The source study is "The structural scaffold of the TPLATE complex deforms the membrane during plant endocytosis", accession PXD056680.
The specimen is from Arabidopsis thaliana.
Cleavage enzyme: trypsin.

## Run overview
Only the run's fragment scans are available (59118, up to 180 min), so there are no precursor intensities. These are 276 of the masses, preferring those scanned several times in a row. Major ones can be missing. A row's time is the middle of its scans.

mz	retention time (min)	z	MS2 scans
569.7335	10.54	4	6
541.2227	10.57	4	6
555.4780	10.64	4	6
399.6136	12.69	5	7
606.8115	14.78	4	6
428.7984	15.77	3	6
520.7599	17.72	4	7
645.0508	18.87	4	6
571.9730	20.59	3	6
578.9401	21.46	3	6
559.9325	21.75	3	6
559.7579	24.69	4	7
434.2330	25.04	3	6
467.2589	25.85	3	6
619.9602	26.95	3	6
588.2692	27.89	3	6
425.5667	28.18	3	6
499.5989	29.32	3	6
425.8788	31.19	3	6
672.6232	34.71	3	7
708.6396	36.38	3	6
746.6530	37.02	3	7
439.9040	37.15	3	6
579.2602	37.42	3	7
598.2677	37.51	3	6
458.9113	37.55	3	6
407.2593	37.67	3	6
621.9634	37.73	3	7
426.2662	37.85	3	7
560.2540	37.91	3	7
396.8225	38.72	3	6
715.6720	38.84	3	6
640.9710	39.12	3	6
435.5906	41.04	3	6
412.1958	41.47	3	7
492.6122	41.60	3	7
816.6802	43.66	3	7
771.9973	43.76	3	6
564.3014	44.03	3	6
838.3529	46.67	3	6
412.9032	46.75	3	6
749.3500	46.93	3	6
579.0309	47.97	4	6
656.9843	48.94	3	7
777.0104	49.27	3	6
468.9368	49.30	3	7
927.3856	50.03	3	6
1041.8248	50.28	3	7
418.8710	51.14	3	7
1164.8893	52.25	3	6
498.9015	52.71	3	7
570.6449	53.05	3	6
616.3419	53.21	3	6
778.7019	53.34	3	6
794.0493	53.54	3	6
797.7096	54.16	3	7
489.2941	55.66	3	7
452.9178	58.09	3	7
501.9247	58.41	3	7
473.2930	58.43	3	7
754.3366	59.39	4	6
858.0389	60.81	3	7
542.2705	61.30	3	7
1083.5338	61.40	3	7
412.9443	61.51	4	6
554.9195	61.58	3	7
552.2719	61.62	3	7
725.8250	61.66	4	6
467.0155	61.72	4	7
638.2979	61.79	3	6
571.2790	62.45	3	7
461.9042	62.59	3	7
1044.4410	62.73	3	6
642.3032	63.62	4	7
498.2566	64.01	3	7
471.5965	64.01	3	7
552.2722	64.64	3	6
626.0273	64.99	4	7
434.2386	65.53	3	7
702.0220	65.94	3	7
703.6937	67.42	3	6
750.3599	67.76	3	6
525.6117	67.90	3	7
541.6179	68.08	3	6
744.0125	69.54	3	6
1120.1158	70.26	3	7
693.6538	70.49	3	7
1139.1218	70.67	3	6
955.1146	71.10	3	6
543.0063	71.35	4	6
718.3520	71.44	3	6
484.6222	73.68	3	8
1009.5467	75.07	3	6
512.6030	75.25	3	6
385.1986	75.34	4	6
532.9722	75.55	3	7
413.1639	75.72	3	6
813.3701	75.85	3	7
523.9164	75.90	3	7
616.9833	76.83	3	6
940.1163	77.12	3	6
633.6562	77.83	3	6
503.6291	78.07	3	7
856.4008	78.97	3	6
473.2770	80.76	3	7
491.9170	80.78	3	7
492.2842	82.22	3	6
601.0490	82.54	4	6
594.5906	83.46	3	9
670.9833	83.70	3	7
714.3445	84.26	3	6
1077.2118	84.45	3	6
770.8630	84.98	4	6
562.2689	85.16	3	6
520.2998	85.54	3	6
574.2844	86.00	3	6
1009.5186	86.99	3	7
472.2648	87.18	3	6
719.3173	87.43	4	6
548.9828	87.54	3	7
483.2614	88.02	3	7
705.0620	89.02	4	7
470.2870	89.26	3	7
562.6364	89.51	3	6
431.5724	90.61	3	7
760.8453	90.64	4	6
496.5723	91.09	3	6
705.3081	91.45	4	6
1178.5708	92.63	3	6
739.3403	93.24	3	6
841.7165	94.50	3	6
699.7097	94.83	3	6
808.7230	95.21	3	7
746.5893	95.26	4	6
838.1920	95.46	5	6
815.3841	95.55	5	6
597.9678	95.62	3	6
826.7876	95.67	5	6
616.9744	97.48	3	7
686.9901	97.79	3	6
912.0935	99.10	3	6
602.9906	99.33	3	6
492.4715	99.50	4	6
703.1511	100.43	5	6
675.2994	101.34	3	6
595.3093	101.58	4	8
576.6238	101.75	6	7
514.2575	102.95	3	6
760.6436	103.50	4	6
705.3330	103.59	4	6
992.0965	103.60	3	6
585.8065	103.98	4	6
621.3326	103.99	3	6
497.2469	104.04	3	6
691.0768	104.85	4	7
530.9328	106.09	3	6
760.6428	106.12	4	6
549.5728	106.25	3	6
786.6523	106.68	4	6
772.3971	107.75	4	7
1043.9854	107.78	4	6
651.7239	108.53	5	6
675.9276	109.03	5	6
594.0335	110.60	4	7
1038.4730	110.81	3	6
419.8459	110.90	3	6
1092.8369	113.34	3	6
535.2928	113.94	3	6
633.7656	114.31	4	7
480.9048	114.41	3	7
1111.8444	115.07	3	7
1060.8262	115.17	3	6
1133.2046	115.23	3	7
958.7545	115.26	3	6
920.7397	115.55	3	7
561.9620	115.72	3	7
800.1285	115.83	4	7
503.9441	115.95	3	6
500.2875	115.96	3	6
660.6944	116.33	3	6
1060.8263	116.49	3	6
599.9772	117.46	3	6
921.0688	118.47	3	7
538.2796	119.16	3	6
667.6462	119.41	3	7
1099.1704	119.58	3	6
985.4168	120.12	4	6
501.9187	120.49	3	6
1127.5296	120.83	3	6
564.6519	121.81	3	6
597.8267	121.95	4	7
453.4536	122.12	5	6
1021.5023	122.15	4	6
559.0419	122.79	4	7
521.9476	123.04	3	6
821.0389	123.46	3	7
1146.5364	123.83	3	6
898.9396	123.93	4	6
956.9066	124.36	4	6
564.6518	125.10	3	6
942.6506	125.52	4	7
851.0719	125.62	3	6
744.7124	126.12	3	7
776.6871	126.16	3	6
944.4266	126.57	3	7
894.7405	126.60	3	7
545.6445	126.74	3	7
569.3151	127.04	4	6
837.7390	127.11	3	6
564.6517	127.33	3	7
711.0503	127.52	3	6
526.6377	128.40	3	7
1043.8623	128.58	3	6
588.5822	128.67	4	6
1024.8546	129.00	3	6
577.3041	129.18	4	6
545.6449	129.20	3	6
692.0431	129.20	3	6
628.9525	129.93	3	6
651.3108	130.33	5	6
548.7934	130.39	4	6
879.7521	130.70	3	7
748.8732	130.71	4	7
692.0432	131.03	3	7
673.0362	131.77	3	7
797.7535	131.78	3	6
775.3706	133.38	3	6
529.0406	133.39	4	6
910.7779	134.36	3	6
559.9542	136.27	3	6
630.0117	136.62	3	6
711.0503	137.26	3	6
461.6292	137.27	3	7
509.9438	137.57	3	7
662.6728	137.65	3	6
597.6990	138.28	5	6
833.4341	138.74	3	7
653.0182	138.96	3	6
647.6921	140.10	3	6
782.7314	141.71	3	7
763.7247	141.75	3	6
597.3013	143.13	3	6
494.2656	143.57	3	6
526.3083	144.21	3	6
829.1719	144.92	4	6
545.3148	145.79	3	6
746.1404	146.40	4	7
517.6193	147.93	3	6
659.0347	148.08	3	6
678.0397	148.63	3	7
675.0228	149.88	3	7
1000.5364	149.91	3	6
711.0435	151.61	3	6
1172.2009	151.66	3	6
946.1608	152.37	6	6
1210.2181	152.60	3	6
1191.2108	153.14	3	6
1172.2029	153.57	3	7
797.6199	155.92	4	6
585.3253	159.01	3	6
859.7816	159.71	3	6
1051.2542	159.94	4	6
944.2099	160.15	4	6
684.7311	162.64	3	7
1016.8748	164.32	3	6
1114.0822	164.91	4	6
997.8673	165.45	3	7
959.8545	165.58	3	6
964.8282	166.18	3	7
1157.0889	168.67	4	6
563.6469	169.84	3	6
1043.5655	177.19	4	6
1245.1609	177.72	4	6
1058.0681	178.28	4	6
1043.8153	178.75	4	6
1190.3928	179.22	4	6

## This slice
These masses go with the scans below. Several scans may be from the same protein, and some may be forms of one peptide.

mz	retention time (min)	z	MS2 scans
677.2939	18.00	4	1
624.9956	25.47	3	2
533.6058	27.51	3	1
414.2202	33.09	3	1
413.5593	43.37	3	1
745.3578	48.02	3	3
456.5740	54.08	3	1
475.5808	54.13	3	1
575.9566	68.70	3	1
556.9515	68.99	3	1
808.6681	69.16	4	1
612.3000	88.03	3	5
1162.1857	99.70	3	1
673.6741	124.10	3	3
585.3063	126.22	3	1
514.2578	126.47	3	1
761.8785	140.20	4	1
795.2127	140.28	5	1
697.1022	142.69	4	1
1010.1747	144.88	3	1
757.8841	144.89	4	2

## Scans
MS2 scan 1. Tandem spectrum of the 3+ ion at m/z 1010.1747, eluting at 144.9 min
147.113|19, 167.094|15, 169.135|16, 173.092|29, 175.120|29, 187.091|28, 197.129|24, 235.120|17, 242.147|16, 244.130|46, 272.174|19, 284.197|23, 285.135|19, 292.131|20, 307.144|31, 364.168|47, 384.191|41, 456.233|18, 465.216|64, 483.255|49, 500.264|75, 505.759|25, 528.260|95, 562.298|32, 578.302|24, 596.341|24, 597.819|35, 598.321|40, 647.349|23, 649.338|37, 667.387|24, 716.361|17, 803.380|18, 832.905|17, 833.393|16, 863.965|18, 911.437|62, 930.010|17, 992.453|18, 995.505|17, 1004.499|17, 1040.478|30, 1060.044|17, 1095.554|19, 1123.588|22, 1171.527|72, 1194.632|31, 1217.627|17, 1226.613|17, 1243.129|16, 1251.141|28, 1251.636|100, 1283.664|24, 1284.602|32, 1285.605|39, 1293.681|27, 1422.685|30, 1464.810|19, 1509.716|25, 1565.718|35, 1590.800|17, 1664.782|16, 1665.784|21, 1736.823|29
Interpretation: TAAFHPSQAVIAVAVGSHIMEFDALTGC(+57.02)K (near certain, 99%)
From: Transducin/WD40 repeat-like superfamily protein (AN1_LOCUS15418, A0A654FHP1)
Fragment ions:
mz,ion
147.113,y1
307.144,y2
364.168,y3
465.216,y4
578.302,y5
649.338,y6
1040.478,y9
1171.527,y10
1284.602,y11
1565.718,y14
1664.782,y15
832.905,y15²⁺
1251.141,y24²⁺
173.092,b2
244.130,b3
528.260,b5
911.437,b9
505.759,b10²⁺
1123.588,b11
562.298,b11²⁺
1194.632,b12
597.819,b12²⁺
1293.681,b13
647.349,b13²⁺
863.965,b18-H2O²⁺
500.264,a5
1004.499,prec-NH3³⁺
235.120,internal HP
284.197,internal AVI
285.135,internal FH
384.191,internal PSQA
483.255,internal PSQAV
596.341,internal PSQAVI
598.321,b12²⁺ M+1
1285.605,y11 M+1
1665.784,y15 M+1

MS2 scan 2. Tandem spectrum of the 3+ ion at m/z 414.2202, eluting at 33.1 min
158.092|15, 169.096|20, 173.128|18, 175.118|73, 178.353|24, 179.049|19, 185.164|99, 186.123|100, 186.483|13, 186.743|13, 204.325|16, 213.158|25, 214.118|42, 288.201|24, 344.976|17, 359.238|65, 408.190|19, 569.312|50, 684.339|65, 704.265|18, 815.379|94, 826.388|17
Interpretation: LVNVMDSGLHR (near certain, 99%)
From: ARM repeat superfamily protein (At5g06120, F4K2C1)
Fragment ions:
mz,ion
175.118,y1
569.312,y5
684.339,y6
815.379,y7
408.190,y7²⁺
213.158,b2
158.092,y1-NH3
185.164,a2
186.123,internal VN-CO
214.118,internal VN

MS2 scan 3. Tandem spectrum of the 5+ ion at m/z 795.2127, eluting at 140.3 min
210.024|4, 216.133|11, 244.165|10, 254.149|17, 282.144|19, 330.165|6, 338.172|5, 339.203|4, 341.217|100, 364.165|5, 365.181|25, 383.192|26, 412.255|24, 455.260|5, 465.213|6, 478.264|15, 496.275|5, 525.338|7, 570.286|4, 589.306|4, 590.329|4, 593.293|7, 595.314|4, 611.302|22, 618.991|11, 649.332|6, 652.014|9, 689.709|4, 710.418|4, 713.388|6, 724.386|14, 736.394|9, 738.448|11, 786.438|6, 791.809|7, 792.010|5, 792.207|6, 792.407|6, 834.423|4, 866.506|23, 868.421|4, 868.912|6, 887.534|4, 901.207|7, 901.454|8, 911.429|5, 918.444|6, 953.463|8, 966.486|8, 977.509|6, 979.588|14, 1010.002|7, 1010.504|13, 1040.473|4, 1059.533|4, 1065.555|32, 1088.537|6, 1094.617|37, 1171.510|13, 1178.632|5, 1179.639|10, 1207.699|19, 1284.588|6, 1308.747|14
Against scan 1, the neutral mass is about 943.52 Da heavier. Shared peaks include that scan's y3, y4, y6, y9, y10 and y11. Moved by the same mass, divided by the ion's charge: scan 1's b10²⁺ to 977.509 (b19²⁺ here).
Interpretation: GVSKPLQPHTAAFHPSQAVIAVAVGSHIMEFDALTGC(+57.02)K (very likely, 90%)
From: Transducin/WD40 repeat-like superfamily protein (AN1_LOCUS15418, A0A654FHP1)
Fragment ions:
mz,ion
364.165,y3
465.213,y4
649.332,y6
911.429,y8
1040.473,y9
1171.510,y10
1284.588,y11
953.463,y18²⁺
1010.002,y19²⁺
1059.533,y20²⁺
834.423,y24³⁺
710.418,b7
736.394,b14²⁺
595.314,b17³⁺
618.991,b18³⁺
977.509,b19²⁺
652.014,b19³⁺
689.709,b20³⁺
713.388,b21³⁺
216.133,a3
791.809,prec-NH3⁵⁺
339.203,internal PLQ
341.217,internal AVAV
412.255,internal VSKP
792.010,prec-NH3⁵⁺ M+1
792.207,prec-NH3⁵⁺ M+2
792.407,prec-NH3⁵⁺ M+3
1010.504,y19²⁺ M+1

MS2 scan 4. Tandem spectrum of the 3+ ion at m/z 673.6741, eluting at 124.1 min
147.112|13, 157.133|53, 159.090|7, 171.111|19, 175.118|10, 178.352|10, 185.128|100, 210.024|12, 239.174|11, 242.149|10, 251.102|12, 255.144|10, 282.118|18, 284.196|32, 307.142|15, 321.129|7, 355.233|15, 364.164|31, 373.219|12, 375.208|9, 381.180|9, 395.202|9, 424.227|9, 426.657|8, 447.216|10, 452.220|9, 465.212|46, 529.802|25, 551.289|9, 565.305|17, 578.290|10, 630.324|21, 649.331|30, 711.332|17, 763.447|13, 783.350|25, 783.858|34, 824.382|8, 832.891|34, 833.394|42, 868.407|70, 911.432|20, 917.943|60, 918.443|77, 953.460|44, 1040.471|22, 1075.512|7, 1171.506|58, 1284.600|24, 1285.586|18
Against scan 1, this peptide measures about 1009.50 Da lighter. The peaks in common include that scan's y3, y4, y5, y6, y9, y10, y11 and y15²⁺. Moved by the same mass: scan 1's b12 to 185.128 (b2 here).
Interpretation: IAVAVGSHIMEFDALTGC(+57.02)K (near certain, 99%)
From: Transducin/WD40 repeat-like superfamily protein (AN1_LOCUS15418, A0A654FHP1)
Fragment ions:
mz,ion
147.112,y1
307.142,y2
364.164,y3
465.212,y4
578.290,y5
649.331,y6
911.432,y8
1040.471,y9
1171.506,y10
1284.600,y11
711.332,y12²⁺
783.350,y14²⁺
832.891,y15²⁺
868.407,y16²⁺
917.943,y17²⁺
953.460,y18²⁺
185.128,b2
284.196,b3
355.233,b4
447.216,y8-H2O²⁺
824.382,y15-NH3²⁺
157.133,a2
171.111,internal AV
242.149,internal AVA
282.118,internal GSH
395.202,internal GSHI
783.858,y14²⁺ M+1
833.394,y15²⁺ M+1
918.443,y17²⁺ M+1

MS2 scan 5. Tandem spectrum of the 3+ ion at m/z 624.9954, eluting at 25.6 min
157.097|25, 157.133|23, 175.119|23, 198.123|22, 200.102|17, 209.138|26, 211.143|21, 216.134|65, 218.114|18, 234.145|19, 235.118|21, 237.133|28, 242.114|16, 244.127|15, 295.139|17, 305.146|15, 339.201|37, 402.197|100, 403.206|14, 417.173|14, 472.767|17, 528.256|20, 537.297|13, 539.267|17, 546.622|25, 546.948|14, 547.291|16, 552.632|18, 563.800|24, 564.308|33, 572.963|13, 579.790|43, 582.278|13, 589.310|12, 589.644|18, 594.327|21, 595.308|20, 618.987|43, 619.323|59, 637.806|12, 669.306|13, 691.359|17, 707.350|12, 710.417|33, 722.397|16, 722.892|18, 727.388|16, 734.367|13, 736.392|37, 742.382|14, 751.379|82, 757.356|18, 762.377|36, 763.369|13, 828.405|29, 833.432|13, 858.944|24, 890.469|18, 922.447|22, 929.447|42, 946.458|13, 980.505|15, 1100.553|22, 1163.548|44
Interpretation: GVSKPLQPHTAAFHPSQA (near certain, 99%)
From: Transducin/WD40 repeat-like superfamily protein (AN1_LOCUS15418, A0A654FHP1)
Fragment ions:
mz,ion
218.114,y2
305.146,y3
402.197,y4
539.267,y5
757.356,y7
828.405,y8
929.447,y9
1163.548,y11
582.278,y11²⁺
751.379,y14²⁺
858.944,y16²⁺
572.963,y16³⁺
157.097,b2
244.127,b3
710.417,b7
472.767,b9²⁺
594.327,b12²⁺
736.392,b14²⁺
200.102,y2-H2O
669.306,y6-NH3
637.806,y12-NH3²⁺
742.382,y14-H2O²⁺
727.388,b14-H2O²⁺
216.134,a3
618.987,prec-H2O³⁺
619.323,prec-NH3³⁺
211.143,internal PL
235.118,internal PH
339.201,internal PLQ

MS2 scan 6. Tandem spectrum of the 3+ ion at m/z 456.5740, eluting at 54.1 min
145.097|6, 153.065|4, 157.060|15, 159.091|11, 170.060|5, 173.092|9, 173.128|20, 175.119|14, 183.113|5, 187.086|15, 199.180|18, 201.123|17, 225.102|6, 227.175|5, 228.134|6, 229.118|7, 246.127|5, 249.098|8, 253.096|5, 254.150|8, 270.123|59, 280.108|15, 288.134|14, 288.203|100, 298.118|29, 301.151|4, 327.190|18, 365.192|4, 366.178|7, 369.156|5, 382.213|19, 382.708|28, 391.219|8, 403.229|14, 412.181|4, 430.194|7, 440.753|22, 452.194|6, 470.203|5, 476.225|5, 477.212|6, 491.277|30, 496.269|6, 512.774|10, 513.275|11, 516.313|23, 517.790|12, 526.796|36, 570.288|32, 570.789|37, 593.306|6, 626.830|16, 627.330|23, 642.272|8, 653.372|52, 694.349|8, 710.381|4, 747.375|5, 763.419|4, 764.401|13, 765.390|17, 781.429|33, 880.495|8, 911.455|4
Interpretation: EWATVQHLDLR (near certain, 99%)
From: Transducin/WD40 repeat-like superfamily protein (AN1_LOCUS15418, A0A654FHP1)
Fragment ions:
mz,ion
175.119,y1
288.203,y2
403.229,y3
516.313,y4
653.372,y5
327.190,y5²⁺
781.429,y6
391.219,y6²⁺
880.495,y7
440.753,y7²⁺
491.277,y8²⁺
526.796,y9²⁺
763.419,y6-H2O
764.401,y6-NH3
382.213,y6-H2O²⁺
382.708,y6-NH3²⁺
517.790,y9-H2O²⁺
298.118,b2-H2O
369.156,b3-H2O
470.203,b4-H2O
288.134,a2
145.097,internal AT-CO
173.092,internal AT
173.128,internal TV-CO
183.113,internal TV-H2O
201.123,internal TV
228.134,internal VQ
229.118,internal LD
365.192,internal VQH
366.178,internal HLD
159.091,imm W

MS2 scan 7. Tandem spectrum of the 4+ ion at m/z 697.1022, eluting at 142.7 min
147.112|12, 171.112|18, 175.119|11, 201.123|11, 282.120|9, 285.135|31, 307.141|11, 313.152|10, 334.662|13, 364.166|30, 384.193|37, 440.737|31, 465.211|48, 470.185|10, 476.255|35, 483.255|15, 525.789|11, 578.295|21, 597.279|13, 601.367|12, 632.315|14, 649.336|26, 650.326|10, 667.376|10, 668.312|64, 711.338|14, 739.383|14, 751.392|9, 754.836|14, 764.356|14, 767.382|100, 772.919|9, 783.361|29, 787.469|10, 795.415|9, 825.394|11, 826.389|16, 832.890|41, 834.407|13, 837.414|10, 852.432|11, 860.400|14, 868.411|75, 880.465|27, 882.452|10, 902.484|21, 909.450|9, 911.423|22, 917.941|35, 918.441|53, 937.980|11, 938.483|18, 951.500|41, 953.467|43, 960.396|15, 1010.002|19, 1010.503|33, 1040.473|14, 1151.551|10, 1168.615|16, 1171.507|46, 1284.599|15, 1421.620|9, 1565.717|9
Compared with scan 1, this peptide measures about 243.12 Da lighter. Recurring here: that scan's y4, y5, y6, y9, y10, y11, y14 and y15²⁺. Shifted by that mass, divided by the ion's charge: scan 1's b5 to 285.135 (b2 here), b9 to 668.312 (b6 here), b10²⁺ to 384.193 (b7²⁺ here), b11 to 880.465 (b8 here), b11²⁺ to 440.737 (b8²⁺ here).
Interpretation: FHPSQAVIAVAVGSHIMEFDALTGC(+57.02)K (near certain, 99%)
From: Transducin/WD40 repeat-like superfamily protein (AN1_LOCUS15418, A0A654FHP1)
Fragment ions:
mz,ion
147.112,y1
307.141,y2
364.166,y3
465.211,y4
578.295,y5
649.336,y6
764.356,y7
911.423,y8
1040.473,y9
1171.507,y10
1284.599,y11
711.338,y12²⁺
754.836,y13²⁺
1565.717,y14
783.361,y14²⁺
832.890,y15²⁺
868.411,y16²⁺
917.941,y17²⁺
953.467,y18²⁺
1010.002,y19²⁺
834.407,y24³⁺
285.135,b2
597.279,b5
668.312,b6
334.662,b6²⁺
767.382,b7
384.193,b7²⁺
880.465,b8
440.737,b8²⁺
951.500,b9
476.255,b9²⁺
525.789,b10²⁺
751.392,b15²⁺
937.980,b18²⁺
632.315,y6-NH3
739.383,a7
171.112,internal AV
282.120,internal GSH
313.152,internal PSQ
483.255,internal PSQAV
918.441,y17²⁺ M+1
938.483,b18²⁺ M+1
1010.503,y19²⁺ M+1

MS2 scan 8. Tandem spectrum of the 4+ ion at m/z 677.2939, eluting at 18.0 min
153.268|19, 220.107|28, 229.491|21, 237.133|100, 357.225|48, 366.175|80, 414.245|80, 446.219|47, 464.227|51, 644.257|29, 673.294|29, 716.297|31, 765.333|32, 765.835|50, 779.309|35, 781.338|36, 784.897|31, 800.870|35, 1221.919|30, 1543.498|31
Interpretation: VHEPGSHNQEEGIDVNNANNHEHE (toss-up, 60%)
From: B-box zinc finger protein 18 (BBX18, Q9SJU5), if the peptide is right
Fragment ions:
mz,ion
779.309,y6
237.133,b2
366.175,b3
765.333,b14²⁺
765.835,b14²⁺ M+1

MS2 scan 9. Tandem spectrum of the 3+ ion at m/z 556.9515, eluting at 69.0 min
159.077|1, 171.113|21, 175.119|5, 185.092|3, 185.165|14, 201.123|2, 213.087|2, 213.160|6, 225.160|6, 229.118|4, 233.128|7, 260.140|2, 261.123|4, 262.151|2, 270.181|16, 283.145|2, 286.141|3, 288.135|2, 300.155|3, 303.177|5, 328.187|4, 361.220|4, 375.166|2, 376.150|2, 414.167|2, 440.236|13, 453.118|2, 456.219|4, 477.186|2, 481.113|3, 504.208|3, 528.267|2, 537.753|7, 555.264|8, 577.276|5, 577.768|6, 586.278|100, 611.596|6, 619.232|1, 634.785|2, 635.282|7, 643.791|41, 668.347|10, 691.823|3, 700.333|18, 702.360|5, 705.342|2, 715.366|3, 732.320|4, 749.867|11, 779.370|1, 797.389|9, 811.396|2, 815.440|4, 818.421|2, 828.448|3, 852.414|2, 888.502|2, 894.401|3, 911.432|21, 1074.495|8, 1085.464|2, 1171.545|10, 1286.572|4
Interpretation: GLVIDPYNELDHQR (near certain, 99%)
From: Twinkle homolog protein, chloroplastic/mitochondrial (At1g30680, B5X582)
Fragment ions:
mz,ion
175.119,y1
303.177,y2
440.236,y3
555.264,y4
668.347,y5
797.389,y6
911.432,y7
456.219,y7²⁺
1074.495,y8
537.753,y8²⁺
1171.545,y9
586.278,y9²⁺
1286.572,y10
643.791,y10²⁺
700.333,y11²⁺
749.867,y12²⁺
171.113,b2
270.181,b3
894.401,y7-NH3
577.276,y9-H2O²⁺
577.768,y9-NH3²⁺
634.785,y10-H2O²⁺
635.282,y10-NH3²⁺
691.823,y11-NH3²⁺
185.092,internal DP-CO
185.165,internal LV-CO
201.123,internal ID-CO
213.087,internal DP
213.160,internal LV
229.118,internal ID
233.128,internal PY-CO
261.123,internal PY
328.187,internal VID
375.166,internal PYN
376.150,internal DPY
504.208,internal PYNE
732.320,internal PYNELD

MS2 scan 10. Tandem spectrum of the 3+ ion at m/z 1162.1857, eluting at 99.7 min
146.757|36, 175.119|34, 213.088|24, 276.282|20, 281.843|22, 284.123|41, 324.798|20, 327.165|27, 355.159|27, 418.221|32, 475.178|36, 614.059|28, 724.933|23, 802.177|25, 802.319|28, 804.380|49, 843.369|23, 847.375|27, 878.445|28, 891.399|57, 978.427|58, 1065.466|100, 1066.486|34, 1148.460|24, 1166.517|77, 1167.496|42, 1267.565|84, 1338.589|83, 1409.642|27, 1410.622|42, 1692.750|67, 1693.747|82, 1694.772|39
Interpretation: NTSDGISSVTINTNDC(+57.02)LPDAAATTSSSGNQSGWR (very likely, 90%)
From: hypothetical protein (AT9943_LOCUS19290, A0A7G2F810)
Fragment ions:
mz,ion
175.119,y1
418.221,y3
804.380,y7
891.399,y8
978.427,y9
1065.466,y10
1166.517,y11
1267.565,y12
1338.589,y13
1409.642,y14
1692.750,y17
475.178,b5
843.369,b9-H2O
213.088,internal PD
284.123,internal PDA
355.159,internal PDAA
1693.747,y17 M+1

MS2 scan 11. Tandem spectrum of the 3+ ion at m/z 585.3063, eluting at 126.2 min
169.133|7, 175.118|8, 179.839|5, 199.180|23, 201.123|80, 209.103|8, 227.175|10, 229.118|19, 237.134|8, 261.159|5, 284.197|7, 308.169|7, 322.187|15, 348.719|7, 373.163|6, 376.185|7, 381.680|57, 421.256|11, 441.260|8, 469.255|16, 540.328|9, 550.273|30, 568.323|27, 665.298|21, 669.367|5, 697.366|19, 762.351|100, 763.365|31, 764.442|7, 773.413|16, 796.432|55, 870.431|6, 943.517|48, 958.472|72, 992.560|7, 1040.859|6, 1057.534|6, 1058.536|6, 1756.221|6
Interpretation: DLFLAHVPVPDNNFR (near certain, 99%)
From: DNA-directed RNA polymerase III subunit 2 (NRPC2, F4KD38)
Fragment ions:
mz,ion
175.118,y1
322.187,y2
550.273,y4
665.298,y5
762.351,y6
381.680,y6²⁺
958.472,y8
1057.534,y9
229.118,b2
376.185,b3
697.366,b6
796.432,b7
992.560,b9
373.163,y6-NH3²⁺
201.123,a2
669.367,a6
209.103,internal AH
237.134,internal HV
261.159,internal LF
308.169,internal AHV
421.256,internal LAHV
469.255,internal FLAH
1058.536,y9 M+1

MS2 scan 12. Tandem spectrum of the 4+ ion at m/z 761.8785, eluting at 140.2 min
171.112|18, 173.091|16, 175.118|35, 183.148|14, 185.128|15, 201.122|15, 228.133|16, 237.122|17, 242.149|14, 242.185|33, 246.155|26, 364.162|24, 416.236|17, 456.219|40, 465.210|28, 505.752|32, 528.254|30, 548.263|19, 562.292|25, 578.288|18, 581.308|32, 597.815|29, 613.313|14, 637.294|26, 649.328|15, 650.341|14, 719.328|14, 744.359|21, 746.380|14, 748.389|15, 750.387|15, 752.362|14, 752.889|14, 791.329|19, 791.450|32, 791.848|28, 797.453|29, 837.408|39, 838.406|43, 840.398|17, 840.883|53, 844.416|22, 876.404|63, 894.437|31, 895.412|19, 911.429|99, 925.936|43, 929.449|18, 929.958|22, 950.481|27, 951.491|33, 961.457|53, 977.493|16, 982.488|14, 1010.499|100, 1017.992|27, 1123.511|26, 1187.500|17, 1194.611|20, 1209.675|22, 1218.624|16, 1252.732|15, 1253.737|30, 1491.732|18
Against scan 1, this peptide measures about 15.98 Da heavier. Shared peaks include scan 1's b10²⁺, b11²⁺, b12, b12²⁺, y3, y4, y5 and y6. Moved by the same mass, divided by the ion's charge: that scan's y10 to 1187.500, y15²⁺ to 840.883.
Interpretation: TAAFHPSQAVIAVAVGSHIM(+15.99)EFDALTGC(+57.02)K (near certain, 98%)
From: Transducin/WD40 repeat-like superfamily protein (AN1_LOCUS15418, A0A654FHP1)
Fragment ions:
mz,ion
364.162,y3
465.210,y4
578.288,y5
649.328,y6
1187.500,y10
719.328,y12²⁺
840.883,y15²⁺
876.404,y16²⁺
925.936,y17²⁺
961.457,y18²⁺
1017.992,y19²⁺
173.091,b2
528.254,b5
840.398,b8
911.429,b9
456.219,b9²⁺
1010.499,b10
505.752,b10²⁺
562.292,b11²⁺
1194.611,b12
597.815,b12²⁺
894.437,b26³⁺
929.449,y18-CH4SO²⁺
171.112,internal AV
185.128,internal IA
228.133,internal AVG
242.149,internal AVA
929.958,y18-CH4SO²⁺ M+1

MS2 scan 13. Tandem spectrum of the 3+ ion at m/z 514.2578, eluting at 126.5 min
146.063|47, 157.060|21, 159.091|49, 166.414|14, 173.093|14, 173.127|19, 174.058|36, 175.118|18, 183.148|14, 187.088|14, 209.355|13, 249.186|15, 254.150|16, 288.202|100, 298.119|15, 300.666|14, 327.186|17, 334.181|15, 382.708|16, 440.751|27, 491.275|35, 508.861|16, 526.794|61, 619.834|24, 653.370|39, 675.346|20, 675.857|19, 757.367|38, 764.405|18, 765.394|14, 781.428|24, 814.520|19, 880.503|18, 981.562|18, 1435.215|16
Relative to scan 6, this peptide measures about 173.05 Da heavier. The peaks in common include scan 6's y2, y5, y5²⁺, y6, y7, y7²⁺, y8²⁺ and y9²⁺.
Interpretation: (+42.01)-MEWATVQHLDLR (near certain, 99%)
From: Transducin/WD40 repeat-like superfamily protein (AN1_LOCUS15418, A0A654FHP1)
Fragment ions:
mz,ion
175.118,y1
288.202,y2
653.370,y5
327.186,y5²⁺
781.428,y6
880.503,y7
440.751,y7²⁺
491.275,y8²⁺
526.794,y9²⁺
619.834,y10²⁺
174.058,b1
764.405,y6-NH3
382.708,y6-NH3²⁺
675.346,y11-H2O²⁺
146.063,a1
173.093,internal AT
159.091,imm W

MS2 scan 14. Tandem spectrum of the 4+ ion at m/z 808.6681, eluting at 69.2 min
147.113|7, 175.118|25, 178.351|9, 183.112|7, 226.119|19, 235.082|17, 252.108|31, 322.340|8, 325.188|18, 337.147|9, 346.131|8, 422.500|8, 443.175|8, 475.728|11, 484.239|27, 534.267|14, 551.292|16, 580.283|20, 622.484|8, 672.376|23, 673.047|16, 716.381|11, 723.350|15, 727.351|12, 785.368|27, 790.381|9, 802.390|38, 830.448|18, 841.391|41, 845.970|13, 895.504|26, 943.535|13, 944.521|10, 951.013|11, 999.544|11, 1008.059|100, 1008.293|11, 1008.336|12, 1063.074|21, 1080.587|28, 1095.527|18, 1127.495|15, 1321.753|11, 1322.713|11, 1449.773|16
Interpretation: unidentified

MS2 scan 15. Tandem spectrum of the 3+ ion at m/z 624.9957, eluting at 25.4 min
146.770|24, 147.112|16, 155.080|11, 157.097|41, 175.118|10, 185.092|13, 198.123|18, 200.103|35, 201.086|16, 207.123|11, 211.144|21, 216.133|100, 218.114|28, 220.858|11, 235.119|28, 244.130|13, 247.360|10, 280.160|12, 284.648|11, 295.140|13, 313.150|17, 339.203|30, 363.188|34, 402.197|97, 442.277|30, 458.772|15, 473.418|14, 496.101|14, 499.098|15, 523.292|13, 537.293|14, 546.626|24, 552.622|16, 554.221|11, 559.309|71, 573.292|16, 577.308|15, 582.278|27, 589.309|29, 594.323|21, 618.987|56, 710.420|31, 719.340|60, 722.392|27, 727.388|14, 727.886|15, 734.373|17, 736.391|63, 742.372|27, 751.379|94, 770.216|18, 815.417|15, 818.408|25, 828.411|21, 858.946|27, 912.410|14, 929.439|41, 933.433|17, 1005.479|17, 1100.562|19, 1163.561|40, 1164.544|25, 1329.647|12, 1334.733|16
Same precursor as scan 5 and at about the same time. Recurring here: scan 5's y2, y4, y8, y9, y11, y11²⁺, y14²⁺ and y16²⁺.
Interpretation: GVSKPLQPHTAAFHPSQA (near certain, 99%)
From: Transducin/WD40 repeat-like superfamily protein (AN1_LOCUS15418, A0A654FHP1)
Fragment ions:
mz,ion
218.114,y2
402.197,y4
828.411,y8
929.439,y9
1163.561,y11
582.278,y11²⁺
751.379,y14²⁺
815.417,y15²⁺
858.946,y16²⁺
157.097,b2
244.130,b3
710.420,b7
523.292,b10²⁺
594.323,b12²⁺
1334.733,b13
736.391,b14²⁺
200.103,y2-H2O
201.086,y2-NH3
912.410,y9-NH3
742.372,y14-H2O²⁺
727.388,b14-H2O²⁺
727.886,b14-NH3²⁺
216.133,a3
618.987,prec-H2O³⁺
185.092,internal PS
207.123,internal PH-CO
211.144,internal PL
235.119,internal PH
295.140,internal PSQ-H2O
313.150,internal PSQ
339.203,internal PLQ

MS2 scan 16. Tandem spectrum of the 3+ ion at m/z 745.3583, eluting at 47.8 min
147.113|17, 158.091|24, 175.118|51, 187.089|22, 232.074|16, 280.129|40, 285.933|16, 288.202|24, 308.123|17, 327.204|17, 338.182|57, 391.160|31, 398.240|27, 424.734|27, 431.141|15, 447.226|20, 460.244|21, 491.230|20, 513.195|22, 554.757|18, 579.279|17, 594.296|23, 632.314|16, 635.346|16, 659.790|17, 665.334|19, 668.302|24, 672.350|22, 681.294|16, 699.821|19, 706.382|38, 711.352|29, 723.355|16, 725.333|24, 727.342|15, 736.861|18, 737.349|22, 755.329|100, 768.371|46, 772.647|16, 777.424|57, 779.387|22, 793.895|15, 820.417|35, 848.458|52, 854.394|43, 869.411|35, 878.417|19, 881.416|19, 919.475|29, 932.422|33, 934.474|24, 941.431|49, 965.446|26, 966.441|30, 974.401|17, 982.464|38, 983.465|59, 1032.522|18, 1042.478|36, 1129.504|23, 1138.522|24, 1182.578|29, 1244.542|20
Interpretation: VVHDLAAAAAADSTSVSSQDYR (near certain, 99%)
From: Tubby-like F-box protein 11 (TULP11, Q6NPQ1)
Fragment ions:
mz,ion
175.118,y1
338.182,y2
668.302,y5
755.329,y6
854.394,y7
941.431,y8
1042.478,y9
1129.504,y10
1244.542,y11
635.346,b6
706.382,b7
777.424,b8
848.458,b9
424.734,b9²⁺
158.091,y1-NH3
327.204,internal LAAA

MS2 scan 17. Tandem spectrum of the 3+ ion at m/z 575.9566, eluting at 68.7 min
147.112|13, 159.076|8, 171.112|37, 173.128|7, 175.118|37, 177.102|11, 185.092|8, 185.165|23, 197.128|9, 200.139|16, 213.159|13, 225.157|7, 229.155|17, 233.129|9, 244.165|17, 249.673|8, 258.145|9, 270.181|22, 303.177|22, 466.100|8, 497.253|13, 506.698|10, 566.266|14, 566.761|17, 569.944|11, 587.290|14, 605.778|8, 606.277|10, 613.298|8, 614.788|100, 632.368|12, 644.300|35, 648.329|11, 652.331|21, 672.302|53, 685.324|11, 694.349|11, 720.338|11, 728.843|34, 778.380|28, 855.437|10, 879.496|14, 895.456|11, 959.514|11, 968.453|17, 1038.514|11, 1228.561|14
Compared with scan 9, this peptide measures about 57.02 Da heavier. The peaks in common include that scan's b2, b3, y1 and y2. Moved by the same mass, divided by the ion's charge: that scan's y3 to 497.253, y7 to 968.453, y8²⁺ to 566.266, y9 to 1228.561, y9²⁺ to 614.788.
Interpretation: GLVIDPYNELDH(+57.02)QR (likely, 75%)
From: Twinkle homolog protein, chloroplastic/mitochondrial (At1g30680, B5X582), if the peptide is right
Fragment ions:
mz,ion
175.118,y1
303.177,y2
497.253,y3
968.453,y7
566.266,y8²⁺
1228.561,y9
614.788,y9²⁺
672.302,y10²⁺
728.843,y11²⁺
778.380,y12²⁺
171.112,b2
270.181,b3
605.778,y9-H2O²⁺
606.277,y9-NH3²⁺
185.165,internal LV-CO
213.159,internal LV

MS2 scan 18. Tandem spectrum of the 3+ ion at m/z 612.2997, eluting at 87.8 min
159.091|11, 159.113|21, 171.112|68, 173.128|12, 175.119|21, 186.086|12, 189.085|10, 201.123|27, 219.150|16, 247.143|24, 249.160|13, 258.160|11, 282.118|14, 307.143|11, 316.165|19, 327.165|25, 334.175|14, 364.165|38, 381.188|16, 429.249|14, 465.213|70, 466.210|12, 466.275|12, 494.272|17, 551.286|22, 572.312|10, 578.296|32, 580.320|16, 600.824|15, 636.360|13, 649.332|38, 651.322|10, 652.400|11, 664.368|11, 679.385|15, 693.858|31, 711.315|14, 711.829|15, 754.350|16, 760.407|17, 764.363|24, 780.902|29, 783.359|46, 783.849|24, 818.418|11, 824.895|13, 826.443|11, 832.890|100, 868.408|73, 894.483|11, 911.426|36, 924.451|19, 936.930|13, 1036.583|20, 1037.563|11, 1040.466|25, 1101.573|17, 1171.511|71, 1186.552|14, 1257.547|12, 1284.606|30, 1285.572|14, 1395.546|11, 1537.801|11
Against scan 4, this peptide measures about 184.12 Da lighter. Recurring here: scan 4's y6, y8, y9, y10, y11, y14²⁺, y15²⁺ and y16²⁺. Shifted by that mass: that scan's b4 to 171.112 (b2 here).
Interpretation: VAVGSHIMEFDALTGC(+57.02)K (near certain, 99%)
From: Transducin/WD40 repeat-like superfamily protein (AN1_LOCUS15418, A0A654FHP1)
Fragment ions:
mz,ion
307.143,y2
364.165,y3
465.213,y4
578.296,y5
649.332,y6
764.363,y7
911.426,y8
1040.466,y9
1171.511,y10
1284.606,y11
783.359,y14²⁺
832.890,y15²⁺
868.408,y16²⁺
171.112,b2
551.286,b6
664.368,b7
924.451,b9
1186.552,b11
316.165,y6-H2O²⁺
282.118,internal GSH
381.188,internal VGSH

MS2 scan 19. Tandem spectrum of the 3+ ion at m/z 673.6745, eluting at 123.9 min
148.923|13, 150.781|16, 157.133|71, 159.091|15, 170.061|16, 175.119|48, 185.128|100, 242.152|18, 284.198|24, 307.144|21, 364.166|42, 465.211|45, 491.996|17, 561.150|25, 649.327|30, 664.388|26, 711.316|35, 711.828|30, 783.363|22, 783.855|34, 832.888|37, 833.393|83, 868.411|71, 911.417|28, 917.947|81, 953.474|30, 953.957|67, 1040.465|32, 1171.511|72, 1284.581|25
The same precursor as scan 4 and at about the same time. The peaks in common include scan 4's y9, y10, y11, y14²⁺, y15²⁺, y16²⁺, y17²⁺ and y18²⁺.
Interpretation: IAVAVGSHIMEFDALTGC(+57.02)K (near certain, 99%)
From: Transducin/WD40 repeat-like superfamily protein (AN1_LOCUS15418, A0A654FHP1)
Fragment ions:
mz,ion
307.144,y2
364.166,y3
465.211,y4
649.327,y6
911.417,y8
1040.465,y9
1171.511,y10
1284.581,y11
783.363,y14²⁺
832.888,y15²⁺
868.411,y16²⁺
917.947,y17²⁺
953.474,y18²⁺
185.128,b2
284.198,b3
157.133,a2
242.152,internal AVA

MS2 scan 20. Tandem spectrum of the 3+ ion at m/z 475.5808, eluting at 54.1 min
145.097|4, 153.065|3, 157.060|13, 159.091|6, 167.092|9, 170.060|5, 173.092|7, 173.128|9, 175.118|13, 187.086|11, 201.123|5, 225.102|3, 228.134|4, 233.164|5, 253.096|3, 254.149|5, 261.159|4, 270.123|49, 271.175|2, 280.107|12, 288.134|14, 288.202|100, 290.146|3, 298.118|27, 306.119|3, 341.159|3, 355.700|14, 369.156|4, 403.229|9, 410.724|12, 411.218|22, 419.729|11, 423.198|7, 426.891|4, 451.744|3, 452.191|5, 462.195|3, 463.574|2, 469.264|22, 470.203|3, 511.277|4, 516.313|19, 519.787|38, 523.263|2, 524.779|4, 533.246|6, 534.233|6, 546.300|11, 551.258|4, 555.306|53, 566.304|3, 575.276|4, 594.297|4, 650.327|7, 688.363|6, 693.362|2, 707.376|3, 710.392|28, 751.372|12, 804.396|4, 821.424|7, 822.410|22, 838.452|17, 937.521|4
Relative to scan 6, the neutral mass is about 57.02 Da heavier. Shared peaks include scan 6's y1, y2, y3 and y4. Moved by the same mass, divided by the ion's charge: that scan's y5 to 710.392, y5²⁺ to 355.700, y6 to 838.452, y6²⁺ to 419.729, y7 to 937.521.
Interpretation: EWATVQH(+57.02)LDLR (very likely, 90%)
From: Transducin/WD40 repeat-like superfamily protein (AN1_LOCUS15418, A0A654FHP1)
Fragment ions:
mz,ion
175.118,y1
288.202,y2
403.229,y3
516.313,y4
710.392,y5
355.700,y5²⁺
838.452,y6
419.729,y6²⁺
937.521,y7
469.264,y7²⁺
519.787,y8²⁺
555.306,y9²⁺
271.175,y2-NH3
693.362,y5-NH3
821.424,y6-NH3
410.724,y6-H2O²⁺
411.218,y6-NH3²⁺
511.277,y8-NH3²⁺
546.300,y9-H2O²⁺
298.118,b2-H2O
369.156,b3-H2O
470.203,b4-H2O
288.134,a2
145.097,internal AT-CO
173.092,internal AT
173.128,internal TV-CO
201.123,internal TV
228.134,internal VQ
423.198,internal H(+57.02)LD
523.263,internal TVQH(+57.02)
551.258,internal QH(+57.02)LD
159.091,imm W

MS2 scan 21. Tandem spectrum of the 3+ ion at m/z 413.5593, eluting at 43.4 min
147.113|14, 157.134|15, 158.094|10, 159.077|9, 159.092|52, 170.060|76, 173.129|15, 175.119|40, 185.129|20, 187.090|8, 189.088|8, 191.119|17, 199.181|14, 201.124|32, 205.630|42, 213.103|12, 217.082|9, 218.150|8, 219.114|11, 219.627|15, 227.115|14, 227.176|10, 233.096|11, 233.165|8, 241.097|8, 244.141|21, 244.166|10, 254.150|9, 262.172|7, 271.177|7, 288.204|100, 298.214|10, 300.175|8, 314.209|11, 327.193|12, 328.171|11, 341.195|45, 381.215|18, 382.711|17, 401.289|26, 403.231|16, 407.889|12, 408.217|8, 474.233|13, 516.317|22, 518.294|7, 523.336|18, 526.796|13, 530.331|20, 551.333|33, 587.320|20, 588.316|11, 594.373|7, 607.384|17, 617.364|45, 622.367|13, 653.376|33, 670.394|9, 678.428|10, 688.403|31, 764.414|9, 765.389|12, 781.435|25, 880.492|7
Compared with scan 6, the neutral mass is about 129.04 Da lighter. The peaks in common include scan 6's y1, y2, y3, y4, y5, y5²⁺, y6 and y9²⁺.
Interpretation: WATVQHLDLR (near certain, 99%)
From: Transducin/WD40 repeat-like superfamily protein (AN1_LOCUS15418, A0A654FHP1)
Fragment ions:
mz,ion
175.119,y1
288.204,y2
403.231,y3
516.317,y4
653.376,y5
327.193,y5²⁺
781.435,y6
526.796,y9²⁺
158.094,y1-NH3
271.177,y2-NH3
764.414,y6-NH3
382.711,y6-NH3²⁺
407.889,prec-NH3³⁺
159.092,imm W

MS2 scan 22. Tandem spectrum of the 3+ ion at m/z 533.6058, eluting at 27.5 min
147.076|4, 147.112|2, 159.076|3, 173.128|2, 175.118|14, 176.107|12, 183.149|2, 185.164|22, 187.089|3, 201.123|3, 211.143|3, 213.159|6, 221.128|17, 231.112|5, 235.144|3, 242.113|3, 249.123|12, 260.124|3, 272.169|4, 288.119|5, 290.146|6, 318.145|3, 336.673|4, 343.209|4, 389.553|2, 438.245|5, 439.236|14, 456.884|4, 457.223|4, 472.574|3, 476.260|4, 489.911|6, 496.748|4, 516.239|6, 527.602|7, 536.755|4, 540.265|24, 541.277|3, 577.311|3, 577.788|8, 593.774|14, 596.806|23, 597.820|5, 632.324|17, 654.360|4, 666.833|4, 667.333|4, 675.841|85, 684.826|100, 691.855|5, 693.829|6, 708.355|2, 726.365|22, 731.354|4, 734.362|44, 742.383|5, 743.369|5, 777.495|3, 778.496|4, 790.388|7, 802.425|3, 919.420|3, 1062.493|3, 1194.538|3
Interpretation: FTSALSDSQYRPAR (very likely, 90%)
From: DNA-directed RNA polymerase III subunit 2 (NRPC2, F4KD38)
Fragment ions:
mz,ion
175.118,y1
343.209,y3
439.236,y7²⁺
496.748,y8²⁺
540.265,y9²⁺
596.806,y10²⁺
632.324,y11²⁺
675.841,y12²⁺
726.365,y13²⁺
249.123,b2
1062.493,y9-NH3
666.833,y12-H2O²⁺
667.333,y12-NH3²⁺
231.112,b2-H2O
318.145,b3-H2O
919.420,b9-H2O
221.128,a2
527.602,prec-H2O³⁺
159.076,internal SA
173.128,internal LS-CO
201.123,internal LS
242.113,internal TSA-H2O
260.124,internal TSA

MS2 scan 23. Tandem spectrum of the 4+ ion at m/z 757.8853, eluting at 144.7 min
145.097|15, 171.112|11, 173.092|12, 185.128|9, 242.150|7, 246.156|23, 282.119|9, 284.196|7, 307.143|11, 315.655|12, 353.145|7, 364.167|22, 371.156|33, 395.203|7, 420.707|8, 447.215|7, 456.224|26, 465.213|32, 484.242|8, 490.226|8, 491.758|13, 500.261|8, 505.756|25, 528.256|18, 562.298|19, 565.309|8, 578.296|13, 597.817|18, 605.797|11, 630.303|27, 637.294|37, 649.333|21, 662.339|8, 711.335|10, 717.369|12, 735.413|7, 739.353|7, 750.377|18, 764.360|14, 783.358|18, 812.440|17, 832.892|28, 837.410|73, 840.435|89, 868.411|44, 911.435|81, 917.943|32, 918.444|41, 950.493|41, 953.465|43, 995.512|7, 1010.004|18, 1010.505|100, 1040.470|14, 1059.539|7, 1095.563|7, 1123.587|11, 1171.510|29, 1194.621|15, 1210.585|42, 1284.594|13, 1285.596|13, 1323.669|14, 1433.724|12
Same neutral mass as scan 1, at another charge and at about the same time. The peaks in common include that scan's y3, y4, y5, y6, y9, y10, y11 and y15²⁺.
Interpretation: TAAFHPSQAVIAVAVGSHIMEFDALTGC(+57.02)K (near certain, 99%)
From: Transducin/WD40 repeat-like superfamily protein (AN1_LOCUS15418, A0A654FHP1)
Fragment ions:
mz,ion
307.143,y2
364.167,y3
465.213,y4
578.296,y5
649.333,y6
764.360,y7
1040.470,y9
1171.510,y10
1284.594,y11
711.335,y12²⁺
783.358,y14²⁺
832.892,y15²⁺
868.411,y16²⁺
917.943,y17²⁺
953.465,y18²⁺
1010.004,y19²⁺
173.092,b2
528.256,b5
420.707,b8²⁺
911.435,b9
456.224,b9²⁺
1010.505,b10
505.756,b10²⁺
1123.587,b11
562.298,b11²⁺
1194.621,b12
597.817,b12²⁺
1059.539,b21²⁺
447.215,b9-H2O²⁺
145.097,a2
500.261,a5
171.112,internal AV
185.128,internal IA
242.150,internal AVA
282.119,internal GSH
284.196,internal AVI
395.203,internal GSHI
918.444,y17²⁺ M+1
1285.596,y11 M+1

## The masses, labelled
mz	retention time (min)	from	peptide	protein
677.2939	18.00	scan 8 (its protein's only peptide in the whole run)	VHEPGSHNQEEGIDVNNANNHEHE (uncertain)	BBX18, if the peptide is right (rests on one peptide)
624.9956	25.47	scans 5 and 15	GVSKPLQPHTAAFHPSQA	Transducin/WD40 repeat-like superfamily protein (A0A654FHP1)
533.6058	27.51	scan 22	FTSALSDSQYRPAR	NRPC2
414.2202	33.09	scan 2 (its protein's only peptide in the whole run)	LVNVMDSGLHR	ARM repeat superfamily protein (F4K2C1) (rests on one peptide)
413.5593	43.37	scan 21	WATVQHLDLR	Transducin/WD40 repeat-like superfamily protein (A0A654FHP1)
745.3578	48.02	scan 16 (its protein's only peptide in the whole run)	VVHDLAAAAAADSTSVSSQDYR	TULP11 (rests on one peptide)
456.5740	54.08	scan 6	EWATVQHLDLR	Transducin/WD40 repeat-like superfamily protein (A0A654FHP1)
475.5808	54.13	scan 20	EWATVQH(+57.02)LDLR	Transducin/WD40 repeat-like superfamily protein (A0A654FHP1)
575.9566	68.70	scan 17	GLVIDPYNELDH(+57.02)QR (uncertain)	At1g30680, if the peptide is right
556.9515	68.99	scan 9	GLVIDPYNELDHQR	At1g30680
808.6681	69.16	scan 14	unassigned	-
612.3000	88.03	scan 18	VAVGSHIMEFDALTGC(+57.02)K	Transducin/WD40 repeat-like superfamily protein (A0A654FHP1)
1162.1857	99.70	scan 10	NTSDGISSVTINTNDC(+57.02)LPDAAATTSSSGNQSGWR	hypothetical protein (A0A7G2F810)
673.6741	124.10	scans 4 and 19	IAVAVGSHIMEFDALTGC(+57.02)K	Transducin/WD40 repeat-like superfamily protein (A0A654FHP1)
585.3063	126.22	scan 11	DLFLAHVPVPDNNFR	NRPC2
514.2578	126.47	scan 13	(+42.01)-MEWATVQHLDLR	Transducin/WD40 repeat-like superfamily protein (A0A654FHP1)
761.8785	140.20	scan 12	TAAFHPSQAVIAVAVGSHIM(+15.99)EFDALTGC(+57.02)K	Transducin/WD40 repeat-like superfamily protein (A0A654FHP1)
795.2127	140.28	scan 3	GVSKPLQPHTAAFHPSQAVIAVAVGSHIMEFDALTGC(+57.02)K	Transducin/WD40 repeat-like superfamily protein (A0A654FHP1)
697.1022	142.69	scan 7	FHPSQAVIAVAVGSHIMEFDALTGC(+57.02)K	Transducin/WD40 repeat-like superfamily protein (A0A654FHP1)
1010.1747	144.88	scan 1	TAAFHPSQAVIAVAVGSHIMEFDALTGC(+57.02)K	Transducin/WD40 repeat-like superfamily protein (A0A654FHP1)
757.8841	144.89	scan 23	TAAFHPSQAVIAVAVGSHIMEFDALTGC(+57.02)K	Transducin/WD40 repeat-like superfamily protein (A0A654FHP1)

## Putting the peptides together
- Scans 1, 3, 4, 5, 6, 7, 12, 13, 15, 18, 19, 20, 21 and 23: 9 peptides of Transducin/WD40 repeat-like superfamily protein (AN1_LOCUS15418, A0A654FHP1). These scans cover residues 1-12 and 17-54 of its 1584 residues.
- Scans 11 and 22: 2 peptides of DNA-directed RNA polymerase III subunit 2 (NRPC2, F4KD38). These scans cover residues 321-335 and 859-872 of its 1161 residues.